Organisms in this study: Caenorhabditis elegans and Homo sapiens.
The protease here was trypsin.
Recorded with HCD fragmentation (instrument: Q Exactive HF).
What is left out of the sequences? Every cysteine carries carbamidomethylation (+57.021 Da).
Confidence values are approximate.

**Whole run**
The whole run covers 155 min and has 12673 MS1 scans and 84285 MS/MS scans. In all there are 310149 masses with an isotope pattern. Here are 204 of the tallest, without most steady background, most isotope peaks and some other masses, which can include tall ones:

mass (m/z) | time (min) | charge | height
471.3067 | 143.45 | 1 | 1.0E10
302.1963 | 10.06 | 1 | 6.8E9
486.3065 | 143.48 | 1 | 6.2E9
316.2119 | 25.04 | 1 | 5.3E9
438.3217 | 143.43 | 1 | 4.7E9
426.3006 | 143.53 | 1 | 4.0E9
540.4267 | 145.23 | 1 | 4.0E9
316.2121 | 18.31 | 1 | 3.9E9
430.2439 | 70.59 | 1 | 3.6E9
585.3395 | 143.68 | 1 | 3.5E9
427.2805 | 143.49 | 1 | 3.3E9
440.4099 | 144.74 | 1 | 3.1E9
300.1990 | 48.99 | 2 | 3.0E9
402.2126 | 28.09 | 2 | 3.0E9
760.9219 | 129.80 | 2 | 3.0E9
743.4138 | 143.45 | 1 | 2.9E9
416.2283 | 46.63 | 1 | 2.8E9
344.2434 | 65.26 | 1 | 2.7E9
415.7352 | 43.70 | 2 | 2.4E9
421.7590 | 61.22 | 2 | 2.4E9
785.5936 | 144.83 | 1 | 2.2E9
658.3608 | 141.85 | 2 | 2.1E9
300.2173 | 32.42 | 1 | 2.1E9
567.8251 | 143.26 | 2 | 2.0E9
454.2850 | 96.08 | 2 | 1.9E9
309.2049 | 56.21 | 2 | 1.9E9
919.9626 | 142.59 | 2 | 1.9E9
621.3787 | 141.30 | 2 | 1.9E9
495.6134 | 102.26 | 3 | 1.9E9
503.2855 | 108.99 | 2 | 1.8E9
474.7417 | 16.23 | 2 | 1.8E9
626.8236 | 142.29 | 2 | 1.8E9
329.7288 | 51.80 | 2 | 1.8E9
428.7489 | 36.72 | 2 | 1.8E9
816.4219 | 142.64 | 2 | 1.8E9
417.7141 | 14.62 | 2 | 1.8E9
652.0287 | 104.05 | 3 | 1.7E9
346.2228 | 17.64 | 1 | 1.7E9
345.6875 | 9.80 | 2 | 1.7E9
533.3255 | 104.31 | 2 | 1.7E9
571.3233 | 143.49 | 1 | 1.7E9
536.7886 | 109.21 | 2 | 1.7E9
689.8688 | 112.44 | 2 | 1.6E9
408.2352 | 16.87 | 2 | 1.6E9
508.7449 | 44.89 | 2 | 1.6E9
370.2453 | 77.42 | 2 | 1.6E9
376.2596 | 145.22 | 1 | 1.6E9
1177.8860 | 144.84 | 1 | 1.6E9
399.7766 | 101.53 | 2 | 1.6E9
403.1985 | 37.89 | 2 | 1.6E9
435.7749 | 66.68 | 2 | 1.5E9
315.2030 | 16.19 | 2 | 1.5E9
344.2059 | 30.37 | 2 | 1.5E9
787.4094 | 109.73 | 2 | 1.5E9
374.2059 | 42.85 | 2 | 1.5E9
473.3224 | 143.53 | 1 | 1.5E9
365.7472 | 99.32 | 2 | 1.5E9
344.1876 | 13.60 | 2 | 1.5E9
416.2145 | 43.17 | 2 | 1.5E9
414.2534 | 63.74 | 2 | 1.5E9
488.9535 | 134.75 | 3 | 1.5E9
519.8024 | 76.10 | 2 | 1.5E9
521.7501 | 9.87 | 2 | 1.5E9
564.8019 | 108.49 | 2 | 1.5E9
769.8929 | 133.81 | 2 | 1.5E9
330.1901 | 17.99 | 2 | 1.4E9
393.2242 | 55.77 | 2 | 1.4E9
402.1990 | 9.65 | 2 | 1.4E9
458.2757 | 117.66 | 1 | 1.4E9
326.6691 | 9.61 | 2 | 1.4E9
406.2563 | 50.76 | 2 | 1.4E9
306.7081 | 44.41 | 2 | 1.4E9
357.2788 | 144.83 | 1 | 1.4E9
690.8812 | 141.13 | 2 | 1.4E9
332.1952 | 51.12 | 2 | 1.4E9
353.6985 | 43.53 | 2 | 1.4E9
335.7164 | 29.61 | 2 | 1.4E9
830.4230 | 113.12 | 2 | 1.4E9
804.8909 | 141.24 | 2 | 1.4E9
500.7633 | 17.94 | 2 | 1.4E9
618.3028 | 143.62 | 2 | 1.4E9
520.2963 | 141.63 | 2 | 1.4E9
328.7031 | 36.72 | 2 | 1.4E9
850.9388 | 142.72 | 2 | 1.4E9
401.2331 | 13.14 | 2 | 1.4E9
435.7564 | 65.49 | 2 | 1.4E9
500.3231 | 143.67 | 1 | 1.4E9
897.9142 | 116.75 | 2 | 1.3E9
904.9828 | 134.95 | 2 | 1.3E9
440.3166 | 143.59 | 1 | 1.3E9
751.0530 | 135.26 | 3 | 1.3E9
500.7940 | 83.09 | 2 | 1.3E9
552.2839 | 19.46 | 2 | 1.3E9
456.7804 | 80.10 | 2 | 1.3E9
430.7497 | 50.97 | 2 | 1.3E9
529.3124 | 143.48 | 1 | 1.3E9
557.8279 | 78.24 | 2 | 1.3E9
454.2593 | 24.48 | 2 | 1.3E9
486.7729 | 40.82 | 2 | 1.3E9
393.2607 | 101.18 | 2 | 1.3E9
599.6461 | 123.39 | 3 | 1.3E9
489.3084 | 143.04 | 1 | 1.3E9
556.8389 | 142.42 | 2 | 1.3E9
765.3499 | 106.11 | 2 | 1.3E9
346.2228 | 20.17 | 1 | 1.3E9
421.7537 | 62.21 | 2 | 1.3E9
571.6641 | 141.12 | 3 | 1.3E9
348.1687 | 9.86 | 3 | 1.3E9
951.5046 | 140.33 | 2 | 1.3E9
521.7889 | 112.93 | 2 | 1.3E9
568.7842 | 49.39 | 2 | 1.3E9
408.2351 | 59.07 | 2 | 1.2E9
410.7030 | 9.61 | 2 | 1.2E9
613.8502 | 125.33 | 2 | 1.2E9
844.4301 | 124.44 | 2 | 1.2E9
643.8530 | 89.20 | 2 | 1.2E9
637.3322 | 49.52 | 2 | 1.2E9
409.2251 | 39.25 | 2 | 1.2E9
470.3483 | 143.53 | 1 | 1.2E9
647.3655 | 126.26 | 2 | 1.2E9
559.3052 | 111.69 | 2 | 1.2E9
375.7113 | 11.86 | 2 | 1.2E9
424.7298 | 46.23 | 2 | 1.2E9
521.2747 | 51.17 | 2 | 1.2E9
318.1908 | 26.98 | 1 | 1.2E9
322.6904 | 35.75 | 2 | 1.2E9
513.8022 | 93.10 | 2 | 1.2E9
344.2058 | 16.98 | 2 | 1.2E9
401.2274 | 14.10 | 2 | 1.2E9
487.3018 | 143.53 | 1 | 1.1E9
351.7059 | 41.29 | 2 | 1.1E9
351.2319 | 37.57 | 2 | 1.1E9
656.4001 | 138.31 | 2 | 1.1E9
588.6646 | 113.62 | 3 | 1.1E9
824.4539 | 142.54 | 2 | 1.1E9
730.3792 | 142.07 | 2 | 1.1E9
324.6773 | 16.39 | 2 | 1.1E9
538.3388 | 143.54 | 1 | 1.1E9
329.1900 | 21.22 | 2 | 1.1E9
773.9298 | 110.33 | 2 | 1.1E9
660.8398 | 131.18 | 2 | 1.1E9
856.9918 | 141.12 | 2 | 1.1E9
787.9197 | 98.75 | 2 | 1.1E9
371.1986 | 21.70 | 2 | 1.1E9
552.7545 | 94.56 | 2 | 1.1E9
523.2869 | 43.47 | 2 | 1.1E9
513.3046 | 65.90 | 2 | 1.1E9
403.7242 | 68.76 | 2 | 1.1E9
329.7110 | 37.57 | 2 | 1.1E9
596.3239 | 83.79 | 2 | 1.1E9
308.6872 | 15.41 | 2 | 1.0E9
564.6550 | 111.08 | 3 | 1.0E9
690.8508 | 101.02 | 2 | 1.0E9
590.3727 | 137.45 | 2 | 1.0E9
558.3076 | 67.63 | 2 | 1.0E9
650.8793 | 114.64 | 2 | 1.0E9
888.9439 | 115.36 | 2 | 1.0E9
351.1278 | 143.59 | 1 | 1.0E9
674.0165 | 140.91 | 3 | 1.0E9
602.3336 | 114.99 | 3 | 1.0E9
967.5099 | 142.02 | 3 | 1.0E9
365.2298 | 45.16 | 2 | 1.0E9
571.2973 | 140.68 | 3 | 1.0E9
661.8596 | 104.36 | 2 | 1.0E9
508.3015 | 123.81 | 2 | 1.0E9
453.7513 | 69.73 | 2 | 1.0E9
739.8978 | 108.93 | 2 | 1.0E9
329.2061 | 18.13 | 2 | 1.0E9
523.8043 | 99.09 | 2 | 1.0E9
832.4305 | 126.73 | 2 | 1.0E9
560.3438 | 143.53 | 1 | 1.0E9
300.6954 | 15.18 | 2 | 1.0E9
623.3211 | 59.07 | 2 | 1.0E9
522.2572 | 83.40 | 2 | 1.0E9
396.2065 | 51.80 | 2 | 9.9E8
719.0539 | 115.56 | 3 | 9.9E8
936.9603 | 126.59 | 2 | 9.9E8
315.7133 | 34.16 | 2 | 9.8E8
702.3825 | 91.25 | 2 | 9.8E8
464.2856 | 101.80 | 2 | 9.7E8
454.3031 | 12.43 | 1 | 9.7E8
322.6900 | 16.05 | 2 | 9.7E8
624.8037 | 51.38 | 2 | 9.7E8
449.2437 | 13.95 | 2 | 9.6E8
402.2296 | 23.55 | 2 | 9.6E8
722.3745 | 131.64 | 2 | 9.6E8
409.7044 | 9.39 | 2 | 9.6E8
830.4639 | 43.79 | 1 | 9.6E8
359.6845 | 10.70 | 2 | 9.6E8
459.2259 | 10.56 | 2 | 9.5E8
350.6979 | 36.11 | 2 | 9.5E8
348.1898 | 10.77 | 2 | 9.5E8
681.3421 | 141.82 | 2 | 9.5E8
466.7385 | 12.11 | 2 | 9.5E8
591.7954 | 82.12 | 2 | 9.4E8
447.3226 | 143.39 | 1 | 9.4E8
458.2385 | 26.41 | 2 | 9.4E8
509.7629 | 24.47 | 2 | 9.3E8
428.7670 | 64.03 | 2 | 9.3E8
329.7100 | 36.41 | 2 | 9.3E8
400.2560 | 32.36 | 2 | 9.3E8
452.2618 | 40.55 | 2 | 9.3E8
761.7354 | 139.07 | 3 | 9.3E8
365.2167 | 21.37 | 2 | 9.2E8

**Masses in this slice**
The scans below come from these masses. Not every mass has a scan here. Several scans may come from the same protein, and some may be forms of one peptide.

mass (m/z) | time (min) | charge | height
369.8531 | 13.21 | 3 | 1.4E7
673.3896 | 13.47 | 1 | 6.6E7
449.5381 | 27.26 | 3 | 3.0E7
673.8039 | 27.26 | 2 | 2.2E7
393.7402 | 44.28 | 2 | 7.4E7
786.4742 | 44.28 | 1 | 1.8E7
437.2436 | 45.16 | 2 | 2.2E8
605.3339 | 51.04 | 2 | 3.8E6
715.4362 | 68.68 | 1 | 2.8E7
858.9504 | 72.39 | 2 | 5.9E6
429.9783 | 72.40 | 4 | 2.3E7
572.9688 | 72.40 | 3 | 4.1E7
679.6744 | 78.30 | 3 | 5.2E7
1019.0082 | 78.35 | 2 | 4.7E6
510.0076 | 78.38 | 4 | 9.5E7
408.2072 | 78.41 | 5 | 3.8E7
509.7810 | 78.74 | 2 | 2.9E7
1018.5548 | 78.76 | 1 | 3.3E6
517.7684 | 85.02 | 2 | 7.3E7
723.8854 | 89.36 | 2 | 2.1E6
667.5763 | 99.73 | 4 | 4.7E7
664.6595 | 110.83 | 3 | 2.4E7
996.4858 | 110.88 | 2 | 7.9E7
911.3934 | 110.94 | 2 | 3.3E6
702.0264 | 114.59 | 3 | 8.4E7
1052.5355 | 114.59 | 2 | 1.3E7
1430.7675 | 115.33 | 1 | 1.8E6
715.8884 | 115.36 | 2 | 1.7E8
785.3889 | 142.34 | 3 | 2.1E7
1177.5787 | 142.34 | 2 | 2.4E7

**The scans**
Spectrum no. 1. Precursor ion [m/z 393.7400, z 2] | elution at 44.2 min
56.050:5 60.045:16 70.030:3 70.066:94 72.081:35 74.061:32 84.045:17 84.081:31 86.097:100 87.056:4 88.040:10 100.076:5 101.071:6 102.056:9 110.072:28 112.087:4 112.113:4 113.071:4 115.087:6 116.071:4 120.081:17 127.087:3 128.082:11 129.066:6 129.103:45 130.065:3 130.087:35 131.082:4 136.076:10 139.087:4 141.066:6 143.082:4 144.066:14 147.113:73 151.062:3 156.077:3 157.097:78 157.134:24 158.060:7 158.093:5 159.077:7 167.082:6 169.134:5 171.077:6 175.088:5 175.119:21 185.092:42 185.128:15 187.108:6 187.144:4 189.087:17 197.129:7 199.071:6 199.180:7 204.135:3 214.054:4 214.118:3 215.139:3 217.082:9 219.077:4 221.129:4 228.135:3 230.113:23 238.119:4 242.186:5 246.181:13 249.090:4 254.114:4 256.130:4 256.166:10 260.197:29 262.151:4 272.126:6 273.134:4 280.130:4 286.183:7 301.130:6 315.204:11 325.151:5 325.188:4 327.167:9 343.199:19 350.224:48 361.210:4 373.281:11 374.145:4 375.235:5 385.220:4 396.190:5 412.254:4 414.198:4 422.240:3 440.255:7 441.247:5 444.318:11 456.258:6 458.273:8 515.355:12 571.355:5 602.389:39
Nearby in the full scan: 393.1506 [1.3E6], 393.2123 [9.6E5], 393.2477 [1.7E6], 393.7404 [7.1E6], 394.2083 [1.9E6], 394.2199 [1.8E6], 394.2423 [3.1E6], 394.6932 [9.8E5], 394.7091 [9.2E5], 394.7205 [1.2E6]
Best hit: SPSAALLK - firm, 99%
Peaks accounted for:
| m/z | ion |
|---|---|
| 60.045 | a1 |
| 70.066 | imm P |
| 84.081 | imm K-NH3 |
| 86.097 | imm L/I |
| 115.087 | AA-CO internal |
| 129.103 | y1-H2O |
| 130.087 | y1-NH3 |
| 131.082 | SA-CO internal |
| 141.066 | SA-H2O internal |
| 143.082 | AA internal |
| 147.113 | y1 |
| 157.097 | a2 |
| 157.134 | AL-CO internal |
| 159.077 | SA internal |
| 167.082 | b2-H2O |
| 185.092 | b2 |
| 185.128 | AL internal |
| 230.113 | SAA internal |
| 238.119 | PSA-H2O internal |
| 242.186 | y2-H2O |
| 254.114 | b3-H2O |
| 256.130 | PSA internal |
| 256.166 | AAL internal |
| 260.197 | y2 |
| 272.126 | b3 |
| 325.151 | b4-H2O |
| 327.167 | PSAA internal |
| 343.199 | SAAL internal |
| 350.224 | y7²⁺ |
| 373.281 | y3 |
| 396.190 | b5-H2O |
| 414.198 | b5 |
| 444.318 | y4 |
| 515.355 | y5 |
| 602.389 | y6 |

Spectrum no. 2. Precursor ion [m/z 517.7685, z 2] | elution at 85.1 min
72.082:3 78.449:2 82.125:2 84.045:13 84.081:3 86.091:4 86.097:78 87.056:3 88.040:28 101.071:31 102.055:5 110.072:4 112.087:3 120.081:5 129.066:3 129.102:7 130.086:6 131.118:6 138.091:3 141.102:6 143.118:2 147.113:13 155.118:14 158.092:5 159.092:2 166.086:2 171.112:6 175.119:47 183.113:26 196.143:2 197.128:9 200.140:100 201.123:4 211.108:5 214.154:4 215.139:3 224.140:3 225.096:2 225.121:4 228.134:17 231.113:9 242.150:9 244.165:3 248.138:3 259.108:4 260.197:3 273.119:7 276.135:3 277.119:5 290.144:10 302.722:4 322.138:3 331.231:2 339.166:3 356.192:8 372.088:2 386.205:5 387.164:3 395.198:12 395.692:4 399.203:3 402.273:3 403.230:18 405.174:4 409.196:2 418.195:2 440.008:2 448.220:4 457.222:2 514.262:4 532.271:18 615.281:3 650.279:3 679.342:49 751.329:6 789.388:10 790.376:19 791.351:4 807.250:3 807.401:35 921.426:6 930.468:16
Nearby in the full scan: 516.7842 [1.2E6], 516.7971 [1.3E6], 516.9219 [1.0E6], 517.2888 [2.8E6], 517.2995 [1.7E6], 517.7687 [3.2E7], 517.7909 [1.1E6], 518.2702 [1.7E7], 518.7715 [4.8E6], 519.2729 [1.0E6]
Best hit: NLQFEIDR - firm, 99%
Peaks accounted for:
| m/z | ion |
|---|---|
| 84.045 | imm E-H2O |
| 86.097 | imm L/I |
| 87.056 | a1 |
| 88.040 | imm D |
| 101.071 | imm Q |
| 102.055 | imm E |
| 112.087 | imm R-NH3 |
| 120.081 | imm F |
| 158.092 | y1-NH3 |
| 175.119 | y1 |
| 200.140 | a2 |
| 211.108 | b2-NH3 |
| 214.154 | LQ-CO internal |
| 228.134 | b2 |
| 242.150 | LQ internal |
| 248.138 | QF-CO internal |
| 259.108 | FE-H2O internal |
| 273.119 | y2-NH3 |
| 276.135 | QF internal |
| 277.119 | FE internal |
| 290.144 | y2 |
| 339.166 | b3-NH3 |
| 356.192 | b3 |
| 386.205 | y3-NH3 |
| 387.164 | QFE-H2O internal |
| 395.198 | y6-H2O²⁺ |
| 395.692 | y6-NH3²⁺ |
| 403.230 | y3 |
| 405.174 | QFE internal |
| 514.262 | y4-H2O |
| 532.271 | y4 |
| 615.281 | b5-NH3 |
| 679.342 | y5 |
| 789.388 | y6-H2O |
| 790.376 | y6-NH3 |
| 807.401 | y6 |

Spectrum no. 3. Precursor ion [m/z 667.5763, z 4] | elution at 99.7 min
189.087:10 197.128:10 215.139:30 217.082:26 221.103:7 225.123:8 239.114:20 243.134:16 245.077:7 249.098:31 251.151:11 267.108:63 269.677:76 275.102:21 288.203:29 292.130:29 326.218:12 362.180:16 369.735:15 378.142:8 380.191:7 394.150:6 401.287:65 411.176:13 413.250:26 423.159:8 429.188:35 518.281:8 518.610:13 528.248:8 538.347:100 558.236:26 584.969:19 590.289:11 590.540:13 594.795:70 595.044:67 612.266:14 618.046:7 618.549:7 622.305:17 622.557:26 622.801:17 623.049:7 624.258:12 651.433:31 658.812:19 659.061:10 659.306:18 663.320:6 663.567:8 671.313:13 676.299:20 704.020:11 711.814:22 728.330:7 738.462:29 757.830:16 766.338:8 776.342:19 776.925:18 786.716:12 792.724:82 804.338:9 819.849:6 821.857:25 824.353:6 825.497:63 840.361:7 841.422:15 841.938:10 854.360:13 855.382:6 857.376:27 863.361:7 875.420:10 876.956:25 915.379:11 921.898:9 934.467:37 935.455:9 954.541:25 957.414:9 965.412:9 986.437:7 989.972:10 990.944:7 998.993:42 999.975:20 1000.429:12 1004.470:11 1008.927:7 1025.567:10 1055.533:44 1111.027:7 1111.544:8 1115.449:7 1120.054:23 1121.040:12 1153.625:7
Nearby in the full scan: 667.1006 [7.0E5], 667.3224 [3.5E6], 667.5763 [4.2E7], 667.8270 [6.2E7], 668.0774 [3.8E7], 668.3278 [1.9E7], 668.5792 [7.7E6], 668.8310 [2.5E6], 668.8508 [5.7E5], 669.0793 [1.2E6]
Best hit: YQHELEDAEGRADQAESSLHLIR - firm, 99%
Peaks accounted for:
| m/z | ion |
|---|---|
| 189.087 | ES-CO internal |
| 215.139 | EL-CO internal |
| 217.082 | ES internal |
| 225.123 | EL-H2O internal |
| 239.114 | HE-CO internal |
| 243.134 | EL internal |
| 245.077 | ED internal |
| 249.098 | HE-H2O internal |
| 251.151 | LH internal |
| 267.108 | HE internal |
| 269.677 | y4²⁺ |
| 275.102 | b2-NH3 |
| 288.203 | y2 |
| 292.130 | b2 |
| 326.218 | y5²⁺ |
| 362.180 | HEL-H2O internal |
| 369.735 | y6²⁺ |
| 380.191 | HEL internal |
| 401.287 | y3 |
| 411.176 | b3-H2O |
| 413.250 | y7²⁺ |
| 429.188 | b3 |
| 518.281 | y14³⁺ |
| 518.610 | y14³⁺+i |
| 538.347 | y4 |
| 558.236 | b4 |
| 584.969 | y16³⁺ |
| 594.795 | y21⁴⁺ |
| 595.044 | y21⁴⁺+i |
| 651.433 | y5 |
| 663.320 | p-NH3⁴⁺ |
| 663.567 | p-NH3⁴⁺+i |
| 671.313 | b5 |
| 704.020 | y19³⁺ |
| 738.462 | y6 |
| 757.830 | b13²⁺ |
| 776.925 | y14²⁺ |
| 792.724 | y21³⁺ |
| 821.857 | b14²⁺ |
| 825.497 | y7 |
| 841.422 | y15²⁺ |
| 857.376 | b15²⁺ |
| 876.956 | y16²⁺ |
| 915.379 | b7 |
| 921.898 | b16²⁺ |
| 934.467 | y17²⁺ |
| 954.541 | y8 |
| 965.412 | b17²⁺ |
| 986.437 | b8 |
| 989.972 | y18-H2O²⁺ |
| 998.993 | y18²⁺ |
| 1000.429 | b18-NH3²⁺ |
| 1008.927 | b18²⁺ |
| 1025.567 | y9 |
| 1055.533 | y19²⁺ |
| 1111.027 | y20-H2O²⁺ |
| 1111.544 | y20-NH3²⁺ |
| 1115.449 | b9 |
| 1120.054 | y20²⁺ |
| 1153.625 | y10 |

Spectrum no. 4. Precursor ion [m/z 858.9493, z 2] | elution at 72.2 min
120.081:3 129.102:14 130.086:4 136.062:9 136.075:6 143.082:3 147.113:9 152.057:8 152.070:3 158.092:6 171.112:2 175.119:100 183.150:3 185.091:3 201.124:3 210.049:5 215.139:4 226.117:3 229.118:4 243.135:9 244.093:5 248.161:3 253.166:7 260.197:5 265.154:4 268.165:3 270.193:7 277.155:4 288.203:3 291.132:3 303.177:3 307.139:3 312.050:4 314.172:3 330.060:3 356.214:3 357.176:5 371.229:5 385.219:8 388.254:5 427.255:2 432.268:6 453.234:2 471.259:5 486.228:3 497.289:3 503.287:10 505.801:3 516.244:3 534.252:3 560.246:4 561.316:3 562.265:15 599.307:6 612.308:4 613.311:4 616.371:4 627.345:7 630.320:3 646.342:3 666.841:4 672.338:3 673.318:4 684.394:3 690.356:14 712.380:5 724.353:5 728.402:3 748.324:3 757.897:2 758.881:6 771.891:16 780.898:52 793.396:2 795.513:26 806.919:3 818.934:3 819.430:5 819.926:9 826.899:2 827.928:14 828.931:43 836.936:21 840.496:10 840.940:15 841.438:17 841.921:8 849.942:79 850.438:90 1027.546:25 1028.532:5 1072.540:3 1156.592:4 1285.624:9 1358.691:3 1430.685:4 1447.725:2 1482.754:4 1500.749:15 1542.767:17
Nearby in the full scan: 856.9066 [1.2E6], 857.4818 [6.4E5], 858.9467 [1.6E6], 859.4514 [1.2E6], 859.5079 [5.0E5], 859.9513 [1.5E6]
Best hit: IRDLETALDEETRR - firm, 99%
Peaks accounted for:
| m/z | ion |
|---|---|
| 158.092 | y1-NH3 |
| 175.119 | y1 |
| 201.124 | DL-CO internal |
| 215.139 | LE-CO internal |
| 229.118 | DL internal |
| 243.135 | LE internal |
| 253.166 | b2-NH3 |
| 270.193 | b2 |
| 385.219 | b3 |
| 432.268 | y3 |
| 516.244 | EETR internal |
| 561.316 | y4 |
| 627.345 | b5 |
| 666.841 | y11²⁺ |
| 672.338 | y5-H2O |
| 673.318 | y5-NH3 |
| 690.356 | y5 |
| 724.353 | y12²⁺ |
| 728.402 | b6 |
| 771.891 | b13²⁺ |
| 793.396 | y13-H2O²⁺ |
| 849.942 | p-H2O²⁺ |
| 850.438 | p-NH3²⁺ |
| 1027.546 | b9 |
| 1072.540 | y9-H2O |
| 1156.592 | b10 |
| 1285.624 | b11 |
| 1430.685 | y12-NH3 |
| 1447.725 | y12 |
| 1542.767 | b13 |

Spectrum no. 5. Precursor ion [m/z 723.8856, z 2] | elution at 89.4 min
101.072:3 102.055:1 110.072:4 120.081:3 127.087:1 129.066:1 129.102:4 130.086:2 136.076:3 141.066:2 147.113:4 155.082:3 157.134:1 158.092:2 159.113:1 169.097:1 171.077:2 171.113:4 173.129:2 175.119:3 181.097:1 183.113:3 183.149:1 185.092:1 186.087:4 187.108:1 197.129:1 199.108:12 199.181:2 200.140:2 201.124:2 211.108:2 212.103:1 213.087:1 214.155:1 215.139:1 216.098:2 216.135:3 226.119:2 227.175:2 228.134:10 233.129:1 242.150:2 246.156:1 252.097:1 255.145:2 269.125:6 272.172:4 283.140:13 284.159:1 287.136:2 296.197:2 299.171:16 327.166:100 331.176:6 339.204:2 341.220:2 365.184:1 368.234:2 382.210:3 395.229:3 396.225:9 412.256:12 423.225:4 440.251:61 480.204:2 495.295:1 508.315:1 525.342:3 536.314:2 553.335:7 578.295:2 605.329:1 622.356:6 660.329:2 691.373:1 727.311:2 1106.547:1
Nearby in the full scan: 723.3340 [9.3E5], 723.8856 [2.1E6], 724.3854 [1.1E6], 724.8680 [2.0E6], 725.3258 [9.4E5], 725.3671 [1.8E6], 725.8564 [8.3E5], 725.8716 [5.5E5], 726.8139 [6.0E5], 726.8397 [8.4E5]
Best hit: LNLANTEITQW(+15.99)K - tentative, 40%
Peaks accounted for:
| m/z | ion |
|---|---|
| 101.072 | imm Q |
| 102.055 | imm E |
| 129.102 | y1-H2O |
| 130.086 | y1-NH3 |
| 147.113 | y1 |
| 200.140 | a2 |
| 211.108 | b2-NH3 |
| 228.134 | b2 |
| 331.176 | y2-H2O |
| 341.220 | b3 |
| 395.229 | b4-NH3 |
| 412.256 | b4 |
| 578.295 | y4 |
| 691.373 | y5 |
| 1106.547 | y9 |

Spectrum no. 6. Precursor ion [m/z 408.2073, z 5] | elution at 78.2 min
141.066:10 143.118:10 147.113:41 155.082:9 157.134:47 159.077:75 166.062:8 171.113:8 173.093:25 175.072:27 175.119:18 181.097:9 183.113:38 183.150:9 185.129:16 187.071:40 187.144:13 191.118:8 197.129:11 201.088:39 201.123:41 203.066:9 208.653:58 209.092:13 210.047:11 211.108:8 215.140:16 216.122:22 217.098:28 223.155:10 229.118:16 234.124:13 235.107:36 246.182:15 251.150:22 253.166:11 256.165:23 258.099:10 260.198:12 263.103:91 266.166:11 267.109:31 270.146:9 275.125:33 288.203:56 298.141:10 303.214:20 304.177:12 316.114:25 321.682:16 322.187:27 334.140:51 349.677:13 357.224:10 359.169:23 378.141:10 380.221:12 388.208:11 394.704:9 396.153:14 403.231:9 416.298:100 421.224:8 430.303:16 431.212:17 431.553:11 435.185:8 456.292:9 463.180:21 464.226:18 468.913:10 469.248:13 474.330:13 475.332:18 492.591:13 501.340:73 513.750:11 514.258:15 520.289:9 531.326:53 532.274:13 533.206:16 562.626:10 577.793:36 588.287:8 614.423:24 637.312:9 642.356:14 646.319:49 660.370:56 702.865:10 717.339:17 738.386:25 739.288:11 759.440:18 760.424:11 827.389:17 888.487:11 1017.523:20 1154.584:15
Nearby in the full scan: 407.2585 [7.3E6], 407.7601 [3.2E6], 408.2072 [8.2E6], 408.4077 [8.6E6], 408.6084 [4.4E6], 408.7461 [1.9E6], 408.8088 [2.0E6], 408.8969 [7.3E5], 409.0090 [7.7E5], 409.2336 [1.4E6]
Best hit: FDAEVALHHEEVEDLRK - firm, 99%
Peaks accounted for:
| m/z | ion |
|---|---|
| 147.113 | y1 |
| 208.653 | y3²⁺ |
| 235.107 | a2 |
| 263.103 | b2 |
| 266.166 | y4²⁺ |
| 303.214 | y2 |
| 316.114 | DAE internal |
| 321.682 | y5-H2O²⁺ |
| 322.187 | ALH internal |
| 334.140 | b3 |
| 378.141 | HEE-H2O internal |
| 380.221 | y6²⁺ |
| 388.208 | LHH internal |
| 396.153 | HEE internal |
| 416.298 | y3 |
| 435.185 | a4 |
| 463.180 | b4 |
| 468.913 | y11³⁺ |
| 469.248 | y11³⁺+i |
| 492.591 | y12³⁺ |
| 531.326 | y4 |
| 577.793 | y9²⁺ |
| 637.312 | y10-H2O²⁺ |
| 642.356 | y5-H2O |
| 646.319 | y10²⁺ |
| 660.370 | y5 |
| 702.865 | y11²⁺ |
| 738.386 | y12²⁺ |
| 759.440 | y6 |
| 888.487 | y7 |
| 1017.523 | y8 |
| 1154.584 | y9 |

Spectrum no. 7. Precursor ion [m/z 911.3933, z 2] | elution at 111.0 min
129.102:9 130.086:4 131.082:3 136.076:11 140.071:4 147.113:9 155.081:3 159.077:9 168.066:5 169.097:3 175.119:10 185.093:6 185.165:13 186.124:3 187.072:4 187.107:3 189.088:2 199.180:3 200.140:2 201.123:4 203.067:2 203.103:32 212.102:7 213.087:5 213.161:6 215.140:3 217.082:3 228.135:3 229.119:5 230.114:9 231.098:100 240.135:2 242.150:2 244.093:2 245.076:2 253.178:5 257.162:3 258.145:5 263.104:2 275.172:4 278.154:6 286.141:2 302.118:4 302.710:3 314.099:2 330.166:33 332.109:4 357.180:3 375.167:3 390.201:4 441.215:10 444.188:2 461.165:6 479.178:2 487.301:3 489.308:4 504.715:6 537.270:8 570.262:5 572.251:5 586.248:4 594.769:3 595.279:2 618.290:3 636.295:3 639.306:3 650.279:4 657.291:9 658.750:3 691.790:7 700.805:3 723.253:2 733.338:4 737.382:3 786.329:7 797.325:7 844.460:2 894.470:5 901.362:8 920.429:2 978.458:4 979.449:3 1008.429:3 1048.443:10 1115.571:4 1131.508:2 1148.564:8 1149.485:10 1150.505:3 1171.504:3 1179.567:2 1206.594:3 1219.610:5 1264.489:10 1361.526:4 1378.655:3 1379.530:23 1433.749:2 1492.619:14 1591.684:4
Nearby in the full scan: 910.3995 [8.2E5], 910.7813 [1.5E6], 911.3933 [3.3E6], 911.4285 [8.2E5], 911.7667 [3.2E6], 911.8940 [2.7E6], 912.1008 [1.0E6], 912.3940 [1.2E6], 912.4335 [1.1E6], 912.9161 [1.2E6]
Best hit: TEVIDDTFDESEYMK - firm, 99%
Peaks accounted for:
| m/z | ion |
|---|---|
| 129.102 | y1-H2O |
| 130.086 | y1-NH3 |
| 136.076 | imm Y |
| 147.113 | y1 |
| 185.165 | VI-CO internal |
| 189.088 | DT-CO internal |
| 201.123 | EV-CO internal |
| 203.103 | a2 |
| 213.087 | b2-H2O |
| 213.161 | VI internal |
| 217.082 | DT internal |
| 229.119 | EV internal |
| 231.098 | b2 |
| 245.076 | DE internal |
| 263.104 | FD internal |
| 278.154 | y2 |
| 314.099 | DDT-H2O internal |
| 330.166 | b3 |
| 332.109 | DDT internal |
| 441.215 | y3 |
| 479.178 | DDTF internal |
| 570.262 | y4 |
| 657.291 | y5 |
| 786.329 | y6 |
| 901.362 | y7 |
| 1048.443 | y8 |
| 1149.485 | y9 |
| 1361.526 | y11-H2O |
| 1379.530 | y11 |
| 1492.619 | y12 |
| 1591.684 | y13 |

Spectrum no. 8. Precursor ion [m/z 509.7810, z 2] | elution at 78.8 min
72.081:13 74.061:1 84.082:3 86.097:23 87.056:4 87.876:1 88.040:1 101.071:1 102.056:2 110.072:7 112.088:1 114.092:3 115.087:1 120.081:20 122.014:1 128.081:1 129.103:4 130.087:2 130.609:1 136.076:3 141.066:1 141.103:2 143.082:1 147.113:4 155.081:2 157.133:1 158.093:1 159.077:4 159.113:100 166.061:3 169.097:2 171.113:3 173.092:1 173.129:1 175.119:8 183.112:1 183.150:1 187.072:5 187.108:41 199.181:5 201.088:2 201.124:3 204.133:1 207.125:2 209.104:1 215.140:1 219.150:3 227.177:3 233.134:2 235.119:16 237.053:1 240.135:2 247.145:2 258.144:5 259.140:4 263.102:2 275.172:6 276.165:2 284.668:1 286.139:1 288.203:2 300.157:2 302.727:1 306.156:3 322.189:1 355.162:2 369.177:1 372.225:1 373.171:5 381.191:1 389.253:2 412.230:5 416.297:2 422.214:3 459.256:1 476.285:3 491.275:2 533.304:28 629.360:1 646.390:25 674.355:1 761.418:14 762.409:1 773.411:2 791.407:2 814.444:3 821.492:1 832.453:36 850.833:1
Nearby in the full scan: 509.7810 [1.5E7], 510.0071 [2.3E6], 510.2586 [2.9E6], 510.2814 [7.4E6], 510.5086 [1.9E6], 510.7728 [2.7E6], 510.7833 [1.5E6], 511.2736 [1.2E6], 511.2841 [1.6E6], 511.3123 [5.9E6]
Best hit: SVADLGSLTR - firm, 99%
Peaks accounted for:
| m/z | ion |
|---|---|
| 72.081 | imm V |
| 74.061 | imm T |
| 86.097 | imm L/I |
| 88.040 | imm D |
| 112.088 | imm R-NH3 |
| 158.093 | y1-NH3 |
| 159.077 | AD-CO internal |
| 159.113 | a2 |
| 169.097 | b2-H2O |
| 171.113 | VA internal |
| 173.129 | SL-CO internal |
| 175.119 | y1 |
| 183.112 | SL-H2O internal |
| 187.072 | AD internal |
| 187.108 | b2 |
| 201.124 | SL internal |
| 215.140 | LT internal |
| 240.135 | b3-H2O |
| 258.144 | b3 |
| 259.140 | y2-NH3 |
| 276.165 | y2 |
| 286.139 | VAD internal |
| 300.157 | ADL internal |
| 355.162 | b4-H2O |
| 372.225 | y3-NH3 |
| 373.171 | b4 |
| 389.253 | y3 |
| 459.256 | y4-NH3 |
| 476.285 | y4 |
| 533.304 | y5 |
| 629.360 | y6-NH3 |
| 646.390 | y6 |
| 761.418 | y7 |
| 814.444 | y8-H2O |
| 832.453 | y8 |

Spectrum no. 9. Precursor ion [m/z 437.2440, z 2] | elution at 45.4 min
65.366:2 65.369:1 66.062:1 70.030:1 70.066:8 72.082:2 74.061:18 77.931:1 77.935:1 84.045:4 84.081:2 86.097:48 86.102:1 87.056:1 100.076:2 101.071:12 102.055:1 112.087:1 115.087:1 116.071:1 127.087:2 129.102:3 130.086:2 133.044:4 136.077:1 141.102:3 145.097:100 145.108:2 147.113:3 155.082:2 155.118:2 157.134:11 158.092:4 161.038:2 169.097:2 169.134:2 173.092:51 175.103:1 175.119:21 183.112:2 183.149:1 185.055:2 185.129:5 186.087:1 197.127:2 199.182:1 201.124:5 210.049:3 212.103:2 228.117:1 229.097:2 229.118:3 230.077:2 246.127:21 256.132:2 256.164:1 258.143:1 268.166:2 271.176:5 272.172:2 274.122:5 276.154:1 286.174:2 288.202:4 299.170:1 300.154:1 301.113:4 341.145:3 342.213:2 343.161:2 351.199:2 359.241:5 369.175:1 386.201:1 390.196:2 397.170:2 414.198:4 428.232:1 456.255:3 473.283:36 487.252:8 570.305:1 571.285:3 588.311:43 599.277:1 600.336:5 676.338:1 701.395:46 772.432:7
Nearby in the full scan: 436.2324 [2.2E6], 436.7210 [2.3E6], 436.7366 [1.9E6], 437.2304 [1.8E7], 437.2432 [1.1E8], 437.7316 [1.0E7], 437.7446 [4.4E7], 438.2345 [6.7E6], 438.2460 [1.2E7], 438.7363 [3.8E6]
Best hit: TALDNAIR - firm, 99%
Peaks accounted for:
| m/z | ion |
|---|---|
| 74.061 | a1 |
| 86.097 | imm L/I |
| 87.056 | imm N |
| 112.087 | imm R-NH3 |
| 145.097 | a2 |
| 155.082 | b2-H2O |
| 157.134 | AL-CO internal |
| 158.092 | y1-NH3 |
| 173.092 | b2 |
| 175.119 | y1 |
| 185.129 | AL internal |
| 186.087 | NA internal |
| 201.124 | LD-CO internal |
| 229.118 | LD internal |
| 230.077 | DN internal |
| 268.166 | b3-H2O |
| 271.176 | y2-NH3 |
| 286.174 | b3 |
| 288.202 | y2 |
| 299.170 | NAI internal |
| 300.154 | ALD internal |
| 301.113 | DNA internal |
| 342.213 | y3-NH3 |
| 343.161 | LDN internal |
| 351.199 | y6²⁺ |
| 359.241 | y3 |
| 414.198 | ALDN internal |
| 456.255 | y4-NH3 |
| 473.283 | y4 |
| 570.305 | y5-H2O |
| 571.285 | y5-NH3 |
| 588.311 | y5 |
| 701.395 | y6 |
| 772.432 | y7 |

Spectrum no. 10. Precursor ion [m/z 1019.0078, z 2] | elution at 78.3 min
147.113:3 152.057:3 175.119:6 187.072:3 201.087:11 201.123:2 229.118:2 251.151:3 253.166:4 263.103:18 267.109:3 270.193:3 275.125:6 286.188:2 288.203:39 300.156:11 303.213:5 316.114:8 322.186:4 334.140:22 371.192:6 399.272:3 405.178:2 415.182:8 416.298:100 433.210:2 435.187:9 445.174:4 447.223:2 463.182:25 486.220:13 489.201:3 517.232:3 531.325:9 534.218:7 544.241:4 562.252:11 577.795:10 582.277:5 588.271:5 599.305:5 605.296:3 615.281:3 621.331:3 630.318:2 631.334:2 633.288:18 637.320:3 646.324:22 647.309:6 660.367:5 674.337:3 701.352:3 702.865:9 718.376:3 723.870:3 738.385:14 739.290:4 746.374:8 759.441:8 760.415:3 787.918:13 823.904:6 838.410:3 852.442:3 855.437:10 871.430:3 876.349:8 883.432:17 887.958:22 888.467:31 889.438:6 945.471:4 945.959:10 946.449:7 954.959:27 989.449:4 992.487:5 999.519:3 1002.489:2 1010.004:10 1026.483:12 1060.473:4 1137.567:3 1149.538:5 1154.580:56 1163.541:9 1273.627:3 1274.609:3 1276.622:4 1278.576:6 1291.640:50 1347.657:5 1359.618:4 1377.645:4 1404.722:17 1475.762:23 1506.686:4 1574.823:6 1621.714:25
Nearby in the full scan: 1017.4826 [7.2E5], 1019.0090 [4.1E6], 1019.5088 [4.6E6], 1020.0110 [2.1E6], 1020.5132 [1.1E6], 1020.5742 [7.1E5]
Same neutral mass as scan 6, at another charge and at about the same time. Recurring here: scan 6's y4, y5, y6, y9, y9²⁺, y10²⁺, y11²⁺ and y12²⁺.
Best hit: FDAEVALHHEEVEDLRK - firm, 99%
Peaks accounted for:
| m/z | ion |
|---|---|
| 147.113 | y1 |
| 187.072 | DA internal |
| 201.087 | AE internal |
| 201.123 | EV-CO internal |
| 229.118 | EV internal |
| 251.151 | LH internal |
| 263.103 | b2 |
| 267.109 | HE internal |
| 270.193 | LR internal |
| 275.125 | HH internal |
| 286.188 | y2-NH3 |
| 300.156 | AEV internal |
| 303.213 | y2 |
| 316.114 | DAE internal |
| 322.186 | ALH internal |
| 334.140 | b3 |
| 371.192 | AEVA internal |
| 399.272 | y3-NH3 |
| 415.182 | DAEV internal |
| 416.298 | y3 |
| 433.210 | b8-H2O²⁺ |
| 435.187 | a4 |
| 445.174 | b4-H2O |
| 463.182 | b4 |
| 531.325 | y4 |
| 544.241 | b5-H2O |
| 562.252 | b5 |
| 577.795 | y9²⁺ |
| 605.296 | a6 |
| 615.281 | b6-H2O |
| 633.288 | b6 |
| 637.320 | y10-H2O²⁺ |
| 646.324 | y10²⁺ |
| 660.367 | y5 |
| 702.865 | y11²⁺ |
| 718.376 | a7 |
| 738.385 | y12²⁺ |
| 746.374 | b7 |
| 759.441 | y6 |
| 787.918 | y13²⁺ |
| 852.442 | y14²⁺ |
| 855.437 | a8 |
| 883.432 | b8 |
| 887.958 | y15²⁺ |
| 888.467 | y15²⁺+i |
| 945.471 | y16²⁺ |
| 945.959 | b16²⁺ |
| 999.519 | y8-H2O |
| 1002.489 | b9-H2O |
| 1010.004 | p-H2O²⁺ |
| 1149.538 | b10 |
| 1154.580 | y9 |
| 1273.627 | y10-H2O |
| 1274.609 | y10-NH3 |
| 1278.576 | b11 |
| 1291.640 | y10 |
| 1377.645 | b12 |
| 1404.722 | y11 |
| 1475.762 | y12 |
| 1506.686 | b13 |
| 1574.823 | y13 |
| 1621.714 | b14 |

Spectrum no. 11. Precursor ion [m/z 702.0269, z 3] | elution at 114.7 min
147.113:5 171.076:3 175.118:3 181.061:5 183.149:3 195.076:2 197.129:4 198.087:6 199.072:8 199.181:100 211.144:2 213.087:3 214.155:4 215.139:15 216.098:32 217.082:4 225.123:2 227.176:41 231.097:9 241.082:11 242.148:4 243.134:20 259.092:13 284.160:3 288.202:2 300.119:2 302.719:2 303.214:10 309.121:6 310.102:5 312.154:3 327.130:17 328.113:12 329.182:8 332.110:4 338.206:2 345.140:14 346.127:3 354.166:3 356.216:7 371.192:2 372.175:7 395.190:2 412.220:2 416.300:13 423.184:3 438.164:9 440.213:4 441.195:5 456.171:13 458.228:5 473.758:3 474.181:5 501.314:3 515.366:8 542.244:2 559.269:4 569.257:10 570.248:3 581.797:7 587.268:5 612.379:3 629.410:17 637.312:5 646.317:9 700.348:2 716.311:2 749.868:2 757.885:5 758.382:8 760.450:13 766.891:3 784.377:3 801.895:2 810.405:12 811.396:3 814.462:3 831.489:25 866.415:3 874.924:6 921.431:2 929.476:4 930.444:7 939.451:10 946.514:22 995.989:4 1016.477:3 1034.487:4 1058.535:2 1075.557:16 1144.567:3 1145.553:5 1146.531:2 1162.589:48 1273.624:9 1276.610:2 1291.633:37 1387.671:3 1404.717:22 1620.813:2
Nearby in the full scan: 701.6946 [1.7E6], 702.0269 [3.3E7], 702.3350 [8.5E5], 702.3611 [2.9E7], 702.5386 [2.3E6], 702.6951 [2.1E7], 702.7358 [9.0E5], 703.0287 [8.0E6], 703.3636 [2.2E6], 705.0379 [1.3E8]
Best hit: LLEESQLESEDAMNVLRK - firm, 99%
Peaks accounted for:
| m/z | ion |
|---|---|
| 147.113 | y1 |
| 198.087 | SQ-H2O internal |
| 199.072 | ES-H2O internal |
| 199.181 | a2 |
| 214.155 | QL-CO internal |
| 215.139 | LE-CO internal |
| 216.098 | SQ internal |
| 217.082 | ES internal |
| 225.123 | LE-H2O internal |
| 227.176 | b2 |
| 231.097 | EE-CO internal |
| 241.082 | EE-H2O internal |
| 242.148 | QL internal |
| 243.134 | LE internal |
| 259.092 | EE internal |
| 303.214 | y2 |
| 327.130 | ESQ-H2O internal |
| 328.113 | EES-H2O internal |
| 329.182 | SQL internal |
| 332.110 | SED internal |
| 338.206 | b3-H2O |
| 345.140 | ESQ internal |
| 346.127 | EES internal |
| 354.166 | LEE-H2O internal |
| 356.216 | b3 |
| 371.192 | QLE internal |
| 372.175 | LEE internal |
| 416.300 | y3 |
| 473.758 | y8²⁺ |
| 474.181 | EESQ internal |
| 515.366 | y4 |
| 581.797 | y10²⁺ |
| 612.379 | y5-NH3 |
| 629.410 | y5 |
| 637.312 | y11-H2O²⁺ |
| 646.317 | y11²⁺ |
| 700.348 | b6 |
| 757.885 | y13-H2O²⁺ |
| 758.382 | y13-NH3²⁺ |
| 760.450 | y6 |
| 766.891 | y13²⁺ |
| 801.895 | y14-NH3²⁺ |
| 810.405 | y14²⁺ |
| 814.462 | y7-NH3 |
| 831.489 | y7 |
| 866.415 | y15-NH3²⁺ |
| 874.924 | y15²⁺ |
| 930.444 | y16-H2O²⁺ |
| 939.451 | y16²⁺ |
| 946.514 | y8 |
| 995.989 | y17²⁺ |
| 1058.535 | y9-NH3 |
| 1075.557 | y9 |
| 1144.567 | y10-H2O |
| 1145.553 | y10-NH3 |
| 1162.589 | y10 |
| 1273.624 | y11-H2O |
| 1291.633 | y11 |
| 1404.717 | y12 |

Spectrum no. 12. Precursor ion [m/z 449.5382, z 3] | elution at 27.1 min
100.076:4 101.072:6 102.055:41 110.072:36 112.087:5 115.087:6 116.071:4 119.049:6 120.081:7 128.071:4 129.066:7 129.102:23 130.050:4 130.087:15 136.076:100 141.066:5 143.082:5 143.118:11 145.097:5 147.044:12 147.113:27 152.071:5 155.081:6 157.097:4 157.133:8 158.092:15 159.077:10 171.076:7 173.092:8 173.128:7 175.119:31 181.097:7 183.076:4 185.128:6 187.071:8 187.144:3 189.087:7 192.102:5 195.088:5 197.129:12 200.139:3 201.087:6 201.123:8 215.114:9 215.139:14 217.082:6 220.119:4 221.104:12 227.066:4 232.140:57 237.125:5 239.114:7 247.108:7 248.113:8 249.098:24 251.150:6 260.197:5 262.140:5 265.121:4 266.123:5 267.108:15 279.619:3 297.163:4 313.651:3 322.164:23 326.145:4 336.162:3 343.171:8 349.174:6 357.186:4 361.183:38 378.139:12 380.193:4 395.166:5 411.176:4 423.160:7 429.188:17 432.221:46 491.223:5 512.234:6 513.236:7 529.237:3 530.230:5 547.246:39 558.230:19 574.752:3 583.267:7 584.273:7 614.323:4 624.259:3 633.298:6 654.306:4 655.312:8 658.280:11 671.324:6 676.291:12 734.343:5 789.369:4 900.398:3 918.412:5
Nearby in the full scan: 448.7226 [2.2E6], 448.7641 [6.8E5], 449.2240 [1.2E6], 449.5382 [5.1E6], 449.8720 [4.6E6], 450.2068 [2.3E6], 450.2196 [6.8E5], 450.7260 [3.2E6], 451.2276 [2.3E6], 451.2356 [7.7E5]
Compared with scan 3, the neutral mass is about 1320.68 Da lighter. The peaks in common include that scan's b3, b4 and b5.
Best hit: YQHELEDAEGR - firm, 99%
Peaks accounted for:
| m/z | ion |
|---|---|
| 101.072 | imm Q |
| 102.055 | imm E |
| 110.072 | imm H |
| 112.087 | imm R-NH3 |
| 136.076 | imm Y |
| 158.092 | y1-NH3 |
| 159.077 | DA-CO internal |
| 173.092 | AE-CO internal |
| 175.119 | y1 |
| 181.097 | y3²⁺ |
| 183.076 | AE-H2O internal |
| 187.071 | DA internal |
| 201.087 | AE internal |
| 215.114 | y2-NH3 |
| 232.140 | y2 |
| 239.114 | HE-CO internal |
| 249.098 | HE-H2O internal |
| 265.121 | y5-H2O²⁺ |
| 266.123 | QH internal |
| 267.108 | HE internal |
| 279.619 | b4²⁺ |
| 336.162 | b5²⁺ |
| 343.171 | y3-H2O |
| 361.183 | y3 |
| 380.193 | HEL internal |
| 395.166 | QHE internal |
| 411.176 | b3-H2O |
| 429.188 | b3 |
| 432.221 | y4 |
| 529.237 | y5-H2O |
| 530.230 | y5-NH3 |
| 547.246 | y5 |
| 558.230 | b4 |
| 583.267 | y10-H2O²⁺ |
| 658.280 | y6-H2O |
| 671.324 | b5 |
| 676.291 | y6 |
| 789.369 | y7 |
| 900.398 | y8-H2O |
| 918.412 | y8 |

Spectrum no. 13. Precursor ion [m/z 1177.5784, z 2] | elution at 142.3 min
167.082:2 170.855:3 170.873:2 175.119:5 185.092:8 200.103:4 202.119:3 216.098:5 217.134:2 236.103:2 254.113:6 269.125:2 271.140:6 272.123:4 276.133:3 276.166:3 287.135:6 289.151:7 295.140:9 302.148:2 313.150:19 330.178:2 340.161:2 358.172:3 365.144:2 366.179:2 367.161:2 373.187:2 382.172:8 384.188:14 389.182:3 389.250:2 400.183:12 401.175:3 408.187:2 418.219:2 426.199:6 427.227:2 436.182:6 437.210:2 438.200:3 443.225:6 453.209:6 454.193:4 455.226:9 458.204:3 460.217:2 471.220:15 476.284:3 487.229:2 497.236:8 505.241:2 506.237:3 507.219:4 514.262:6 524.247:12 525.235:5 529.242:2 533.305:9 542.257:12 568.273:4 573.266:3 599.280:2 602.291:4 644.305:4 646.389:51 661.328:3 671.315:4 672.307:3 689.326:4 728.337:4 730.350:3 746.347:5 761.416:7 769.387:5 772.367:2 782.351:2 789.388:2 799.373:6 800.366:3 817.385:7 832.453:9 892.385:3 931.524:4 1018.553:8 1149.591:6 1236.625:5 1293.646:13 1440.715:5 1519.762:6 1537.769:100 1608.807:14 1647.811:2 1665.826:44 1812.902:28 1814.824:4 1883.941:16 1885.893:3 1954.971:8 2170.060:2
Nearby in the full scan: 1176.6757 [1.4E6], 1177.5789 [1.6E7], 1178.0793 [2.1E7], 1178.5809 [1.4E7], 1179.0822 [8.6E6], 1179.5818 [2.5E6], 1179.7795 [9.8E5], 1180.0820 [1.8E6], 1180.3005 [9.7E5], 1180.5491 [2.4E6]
Relative to scan 8, the neutral mass is about 1335.59 Da heavier. Shared peaks include scan 8's y1, y2, y3, y4, y5, y6, y7 and y8.
Best hit: SPSQAAFGAPFGSMSVADLGSLTR - firm, 99%
Peaks accounted for:
| m/z | ion |
|---|---|
| 167.082 | b2-H2O |
| 175.119 | y1 |
| 185.092 | b2 |
| 200.103 | QA internal |
| 216.098 | SQ internal |
| 254.113 | b3-H2O |
| 269.125 | SQA-H2O internal |
| 271.140 | QAA internal |
| 272.123 | b3 |
| 276.133 | AFG internal |
| 276.166 | y2 |
| 287.135 | SQA internal |
| 295.140 | PSQ-H2O internal |
| 302.148 | PFG internal |
| 313.150 | PSQ internal |
| 358.172 | SQAA internal |
| 373.187 | FGAP internal |
| 382.172 | b4-H2O |
| 384.188 | PSQA internal |
| 389.182 | PFGS internal |
| 389.250 | y3 |
| 400.183 | b4 |
| 443.225 | a5 |
| 453.209 | b5-H2O |
| 454.193 | b5-NH3 |
| 455.226 | PSQAA internal |
| 471.220 | b5 |
| 476.284 | y4 |
| 514.262 | a6 |
| 524.247 | b6-H2O |
| 525.235 | b6-NH3 |
| 533.305 | y5 |
| 542.257 | b6 |
| 602.291 | PSQAAF internal |
| 646.389 | y6 |
| 661.328 | a7 |
| 671.315 | b7-H2O |
| 689.326 | b7 |
| 728.337 | b8-H2O |
| 746.347 | b8 |
| 761.416 | y7 |
| 769.387 | y15²⁺ |
| 789.388 | a9 |
| 799.373 | b9-H2O |
| 817.385 | b9 |
| 832.453 | y8 |
| 931.524 | y9 |
| 1018.553 | y10 |
| 1149.591 | y11 |
| 1236.625 | y12 |
| 1293.646 | y13 |
| 1440.715 | y14 |
| 1519.762 | y15-H2O |
| 1537.769 | y15 |
| 1608.807 | y16 |
| 1647.811 | y17-H2O |
| 1665.826 | y17 |
| 1812.902 | y18 |
| 1883.941 | y19 |
| 1954.971 | y20 |
| 2170.060 | y22 |

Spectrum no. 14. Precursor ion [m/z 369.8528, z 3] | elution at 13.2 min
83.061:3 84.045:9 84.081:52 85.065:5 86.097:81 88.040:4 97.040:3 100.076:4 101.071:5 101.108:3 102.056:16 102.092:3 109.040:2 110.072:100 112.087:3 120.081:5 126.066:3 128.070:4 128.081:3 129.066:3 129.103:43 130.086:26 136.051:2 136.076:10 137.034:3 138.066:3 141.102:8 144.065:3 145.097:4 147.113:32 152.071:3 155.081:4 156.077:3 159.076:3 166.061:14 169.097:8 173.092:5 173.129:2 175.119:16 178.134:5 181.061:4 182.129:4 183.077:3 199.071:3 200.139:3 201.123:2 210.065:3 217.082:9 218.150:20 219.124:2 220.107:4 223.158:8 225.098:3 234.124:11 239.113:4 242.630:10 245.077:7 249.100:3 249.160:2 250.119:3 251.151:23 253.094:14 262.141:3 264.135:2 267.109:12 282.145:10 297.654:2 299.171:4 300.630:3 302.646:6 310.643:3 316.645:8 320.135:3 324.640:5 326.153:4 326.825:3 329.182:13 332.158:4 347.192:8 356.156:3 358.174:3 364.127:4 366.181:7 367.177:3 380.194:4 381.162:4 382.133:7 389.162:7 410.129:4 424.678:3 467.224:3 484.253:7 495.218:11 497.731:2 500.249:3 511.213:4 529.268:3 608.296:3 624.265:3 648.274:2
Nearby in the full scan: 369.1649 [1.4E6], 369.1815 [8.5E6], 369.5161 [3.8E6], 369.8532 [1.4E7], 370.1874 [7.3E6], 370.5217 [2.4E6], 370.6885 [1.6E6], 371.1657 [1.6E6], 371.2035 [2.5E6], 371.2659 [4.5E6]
Best hit: none found

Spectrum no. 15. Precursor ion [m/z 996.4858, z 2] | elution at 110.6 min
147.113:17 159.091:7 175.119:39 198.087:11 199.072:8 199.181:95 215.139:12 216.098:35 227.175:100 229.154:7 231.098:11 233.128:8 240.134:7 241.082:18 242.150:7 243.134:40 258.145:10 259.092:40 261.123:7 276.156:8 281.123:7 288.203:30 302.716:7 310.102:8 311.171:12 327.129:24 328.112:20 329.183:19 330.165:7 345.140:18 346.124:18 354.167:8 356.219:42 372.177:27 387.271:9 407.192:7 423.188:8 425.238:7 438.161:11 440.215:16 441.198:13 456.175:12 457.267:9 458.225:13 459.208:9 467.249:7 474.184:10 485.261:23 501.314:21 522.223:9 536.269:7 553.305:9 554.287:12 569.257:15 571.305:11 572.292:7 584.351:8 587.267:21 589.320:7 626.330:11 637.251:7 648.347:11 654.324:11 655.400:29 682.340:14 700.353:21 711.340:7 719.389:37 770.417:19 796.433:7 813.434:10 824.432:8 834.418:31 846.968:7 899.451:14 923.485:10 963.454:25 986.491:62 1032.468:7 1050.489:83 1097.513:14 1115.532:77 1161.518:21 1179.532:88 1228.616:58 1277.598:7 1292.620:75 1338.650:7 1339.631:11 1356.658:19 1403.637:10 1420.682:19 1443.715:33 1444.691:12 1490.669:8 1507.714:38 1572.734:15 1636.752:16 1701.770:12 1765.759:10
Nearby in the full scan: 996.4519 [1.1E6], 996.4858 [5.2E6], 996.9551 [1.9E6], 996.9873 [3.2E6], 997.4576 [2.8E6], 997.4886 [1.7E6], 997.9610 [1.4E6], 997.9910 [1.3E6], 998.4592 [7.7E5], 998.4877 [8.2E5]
Against scan 11, this peptide measures about 112.10 Da lighter. Recurring here: that scan's b2, b3 and b6. Moved by the same mass: scan 11's y6 to 648.347 (y5 here), y7 to 719.389 (y6 here), y8 to 834.418 (y7 here), y9 to 963.454 (y8 here), y10 to 1050.489 (y9 here).
Best hit: LLEESQLESEDAM(+15.99)NVLR - firm, 99%
Peaks accounted for:
| m/z | ion |
|---|---|
| 175.119 | y1 |
| 198.087 | SQ-H2O internal |
| 199.181 | a2 |
| 215.139 | LE-CO internal |
| 216.098 | SQ internal |
| 227.175 | b2 |
| 231.098 | EE-CO internal |
| 241.082 | EE-H2O internal |
| 242.150 | QL internal |
| 243.134 | LE internal |
| 259.092 | EE internal |
| 288.203 | y2 |
| 311.171 | SQL-H2O internal |
| 327.129 | ESQ-H2O internal |
| 328.112 | EES-H2O internal |
| 329.183 | SQL internal |
| 330.165 | LES internal |
| 345.140 | ESQ internal |
| 346.124 | EES internal |
| 354.167 | LEE-H2O internal |
| 356.219 | b3 |
| 372.177 | LEE internal |
| 387.271 | y3 |
| 457.267 | a4 |
| 458.225 | ESQL internal |
| 459.208 | LEES internal |
| 467.249 | b4-H2O |
| 474.184 | EESQ internal |
| 485.261 | b4 |
| 501.314 | y4 |
| 554.287 | b5-H2O |
| 572.292 | b5 |
| 584.351 | y5-CH4SO |
| 648.347 | y5 |
| 682.340 | b6-H2O |
| 700.353 | b6 |
| 719.389 | y6 |
| 770.417 | y7-CH4SO |
| 813.434 | b7 |
| 834.418 | y7 |
| 963.454 | y8 |
| 986.491 | y9-CH4SO |
| 1032.468 | y9-H2O |
| 1050.489 | y9 |
| 1115.532 | y10-CH4SO |
| 1161.518 | y10-H2O |
| 1179.532 | y10 |
| 1228.616 | y11-CH4SO |
| 1292.620 | y11 |
| 1403.637 | y12-NH3 |
| 1420.682 | y12 |
| 1443.715 | y13-CH4SO |
| 1490.669 | y13-NH3 |
| 1507.714 | y13 |
| 1636.752 | y14 |

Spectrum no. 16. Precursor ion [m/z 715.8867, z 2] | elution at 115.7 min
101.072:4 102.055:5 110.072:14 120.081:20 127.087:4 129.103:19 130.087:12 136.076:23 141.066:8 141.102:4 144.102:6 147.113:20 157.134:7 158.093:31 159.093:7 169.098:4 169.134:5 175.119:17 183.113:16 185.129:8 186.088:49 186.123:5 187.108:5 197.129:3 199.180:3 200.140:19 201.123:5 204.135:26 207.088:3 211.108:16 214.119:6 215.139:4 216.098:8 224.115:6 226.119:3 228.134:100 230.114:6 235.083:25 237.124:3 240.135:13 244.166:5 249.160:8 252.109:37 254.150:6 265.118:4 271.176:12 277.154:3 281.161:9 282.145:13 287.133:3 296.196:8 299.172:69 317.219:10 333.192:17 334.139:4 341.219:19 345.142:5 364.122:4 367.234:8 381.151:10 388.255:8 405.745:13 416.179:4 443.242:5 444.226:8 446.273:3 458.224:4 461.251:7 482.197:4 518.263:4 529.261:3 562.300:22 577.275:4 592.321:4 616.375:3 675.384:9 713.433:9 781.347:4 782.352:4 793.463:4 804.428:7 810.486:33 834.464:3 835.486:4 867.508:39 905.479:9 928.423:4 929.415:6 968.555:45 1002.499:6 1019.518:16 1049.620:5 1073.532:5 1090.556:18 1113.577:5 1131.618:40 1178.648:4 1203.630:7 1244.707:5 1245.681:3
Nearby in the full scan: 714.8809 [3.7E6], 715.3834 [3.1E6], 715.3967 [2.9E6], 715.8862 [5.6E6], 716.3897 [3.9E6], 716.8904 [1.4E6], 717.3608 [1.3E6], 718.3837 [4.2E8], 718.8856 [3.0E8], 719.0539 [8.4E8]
Best hit: LNLANTEITQWK - firm, 99%
Peaks accounted for:
| m/z | ion |
|---|---|
| 101.072 | imm Q |
| 102.055 | imm E |
| 129.103 | y1-H2O |
| 130.087 | y1-NH3 |
| 147.113 | y1 |
| 159.093 | imm W |
| 200.140 | a2 |
| 211.108 | b2-NH3 |
| 228.134 | b2 |
| 287.133 | ANT internal |
| 299.172 | NLA internal |
| 333.192 | y2 |
| 341.219 | b3 |
| 345.142 | NTE internal |
| 416.179 | ANTE internal |
| 443.242 | y3-H2O |
| 444.226 | y3-NH3 |
| 458.224 | NTEI internal |
| 461.251 | y3 |
| 562.300 | y4 |
| 675.384 | y5 |
| 804.428 | y6 |
| 905.479 | y7 |
| 1002.499 | y8-NH3 |
| 1019.518 | y8 |
| 1073.532 | y9-NH3 |
| 1090.556 | y9 |
| 1203.630 | y10 |

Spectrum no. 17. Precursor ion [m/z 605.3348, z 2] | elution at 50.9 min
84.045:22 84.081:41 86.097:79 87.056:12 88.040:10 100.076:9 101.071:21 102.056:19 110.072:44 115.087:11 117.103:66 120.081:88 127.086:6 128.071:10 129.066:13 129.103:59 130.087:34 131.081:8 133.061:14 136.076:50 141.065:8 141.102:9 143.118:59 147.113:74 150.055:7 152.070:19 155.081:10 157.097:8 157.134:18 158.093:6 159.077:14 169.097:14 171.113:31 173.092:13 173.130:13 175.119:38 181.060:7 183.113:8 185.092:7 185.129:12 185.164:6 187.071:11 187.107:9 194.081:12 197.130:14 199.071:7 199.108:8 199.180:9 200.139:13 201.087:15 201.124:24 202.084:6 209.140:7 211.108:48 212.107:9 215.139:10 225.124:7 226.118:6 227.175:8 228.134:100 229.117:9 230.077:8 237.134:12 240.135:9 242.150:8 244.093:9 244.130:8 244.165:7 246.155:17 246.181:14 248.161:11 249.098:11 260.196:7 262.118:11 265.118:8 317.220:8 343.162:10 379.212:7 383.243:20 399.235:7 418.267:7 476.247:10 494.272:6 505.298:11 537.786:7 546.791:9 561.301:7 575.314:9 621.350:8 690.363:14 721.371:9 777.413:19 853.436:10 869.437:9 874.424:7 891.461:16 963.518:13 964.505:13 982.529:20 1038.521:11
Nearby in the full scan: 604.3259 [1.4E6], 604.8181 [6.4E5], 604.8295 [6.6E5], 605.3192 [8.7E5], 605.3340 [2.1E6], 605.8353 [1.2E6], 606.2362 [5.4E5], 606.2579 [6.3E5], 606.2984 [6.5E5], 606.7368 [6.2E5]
Best hit: VQLDNLQH(+15.99)VK - speculative, 30%
Peaks accounted for:
| m/z | ion |
|---|---|
| 84.045 | imm Q-NH3 |
| 84.081 | imm K-NH3 |
| 86.097 | imm L/I |
| 87.056 | imm N |
| 88.040 | imm D |
| 101.071 | imm Q |
| 110.072 | imm H |
| 129.103 | y1-H2O |
| 130.087 | y1-NH3 |
| 147.113 | y1 |
| 200.139 | a2 |
| 211.108 | b2-NH3 |
| 228.134 | b2 |
| 246.181 | y2 |
| 343.162 | LDN internal |
| 399.235 | y3 |
| 494.272 | LQH(+15.99)V internal |
| 546.791 | y9-H2O²⁺ |
| 982.529 | y8 |

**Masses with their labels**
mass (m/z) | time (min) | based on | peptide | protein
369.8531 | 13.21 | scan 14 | unlabelled | -
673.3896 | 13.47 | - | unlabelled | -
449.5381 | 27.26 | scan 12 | YQHELEDAEGR | unc-15
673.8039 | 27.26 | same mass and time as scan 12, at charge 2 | YQHELEDAEGR | unc-15
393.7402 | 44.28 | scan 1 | SPSAALLK | unc-15
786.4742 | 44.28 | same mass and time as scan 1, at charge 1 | SPSAALLK | unc-15
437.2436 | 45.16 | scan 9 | TALDNAIR | unc-15
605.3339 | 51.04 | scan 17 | VQLDNLQH(+15.99)VK (only a guess) | unc-15, if the peptide is right
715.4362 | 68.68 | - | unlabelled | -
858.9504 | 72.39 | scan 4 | IRDLETALDEETRR | unc-15
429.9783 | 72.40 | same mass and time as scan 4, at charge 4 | IRDLETALDEETRR | unc-15
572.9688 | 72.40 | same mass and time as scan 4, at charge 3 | IRDLETALDEETRR | unc-15
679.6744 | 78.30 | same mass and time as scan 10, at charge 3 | FDAEVALHHEEVEDLRK | unc-15
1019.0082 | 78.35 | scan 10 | FDAEVALHHEEVEDLRK | unc-15
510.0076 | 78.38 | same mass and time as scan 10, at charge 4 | FDAEVALHHEEVEDLRK | unc-15
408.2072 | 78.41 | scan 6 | FDAEVALHHEEVEDLRK | unc-15
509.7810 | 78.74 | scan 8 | SVADLGSLTR | unc-15
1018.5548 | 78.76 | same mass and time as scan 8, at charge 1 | SVADLGSLTR | unc-15
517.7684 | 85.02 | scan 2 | NLQFEIDR | unc-15
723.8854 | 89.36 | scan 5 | LNLANTEITQW(+15.99)K (only a guess) | unc-15, if the peptide is right
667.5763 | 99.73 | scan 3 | YQHELEDAEGRADQAESSLHLIR | unc-15
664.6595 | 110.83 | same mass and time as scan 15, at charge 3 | LLEESQLESEDAM(+15.99)NVLR | unc-15
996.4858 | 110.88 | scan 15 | LLEESQLESEDAM(+15.99)NVLR | unc-15
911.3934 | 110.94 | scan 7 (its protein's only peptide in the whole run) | TEVIDDTFDESEYMK | mrpl-55 (rests on one peptide)
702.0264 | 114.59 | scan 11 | LLEESQLESEDAMNVLRK | unc-15
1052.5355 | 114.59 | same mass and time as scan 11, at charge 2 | LLEESQLESEDAMNVLRK | unc-15
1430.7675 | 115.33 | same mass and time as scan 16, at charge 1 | LNLANTEITQWK | unc-15
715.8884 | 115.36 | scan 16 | LNLANTEITQWK | unc-15
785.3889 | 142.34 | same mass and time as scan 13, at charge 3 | SPSQAAFGAPFGSMSVADLGSLTR | unc-15
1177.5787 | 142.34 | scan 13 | SPSQAAFGAPFGSMSVADLGSLTR | unc-15

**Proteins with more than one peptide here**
- Scans 1, 2, 3, 4, 6, 8, 9, 10, 11, 12, 13, 15 and 16: 12 peptides of Paramyosin (unc-15, P10567). These scans cover residues 6-37, 104-121, 288-299, 302-318, 516-523, 618-625, 747-760 and 827-849 of its 872 residues. Scans 5 and 17 may belong here too.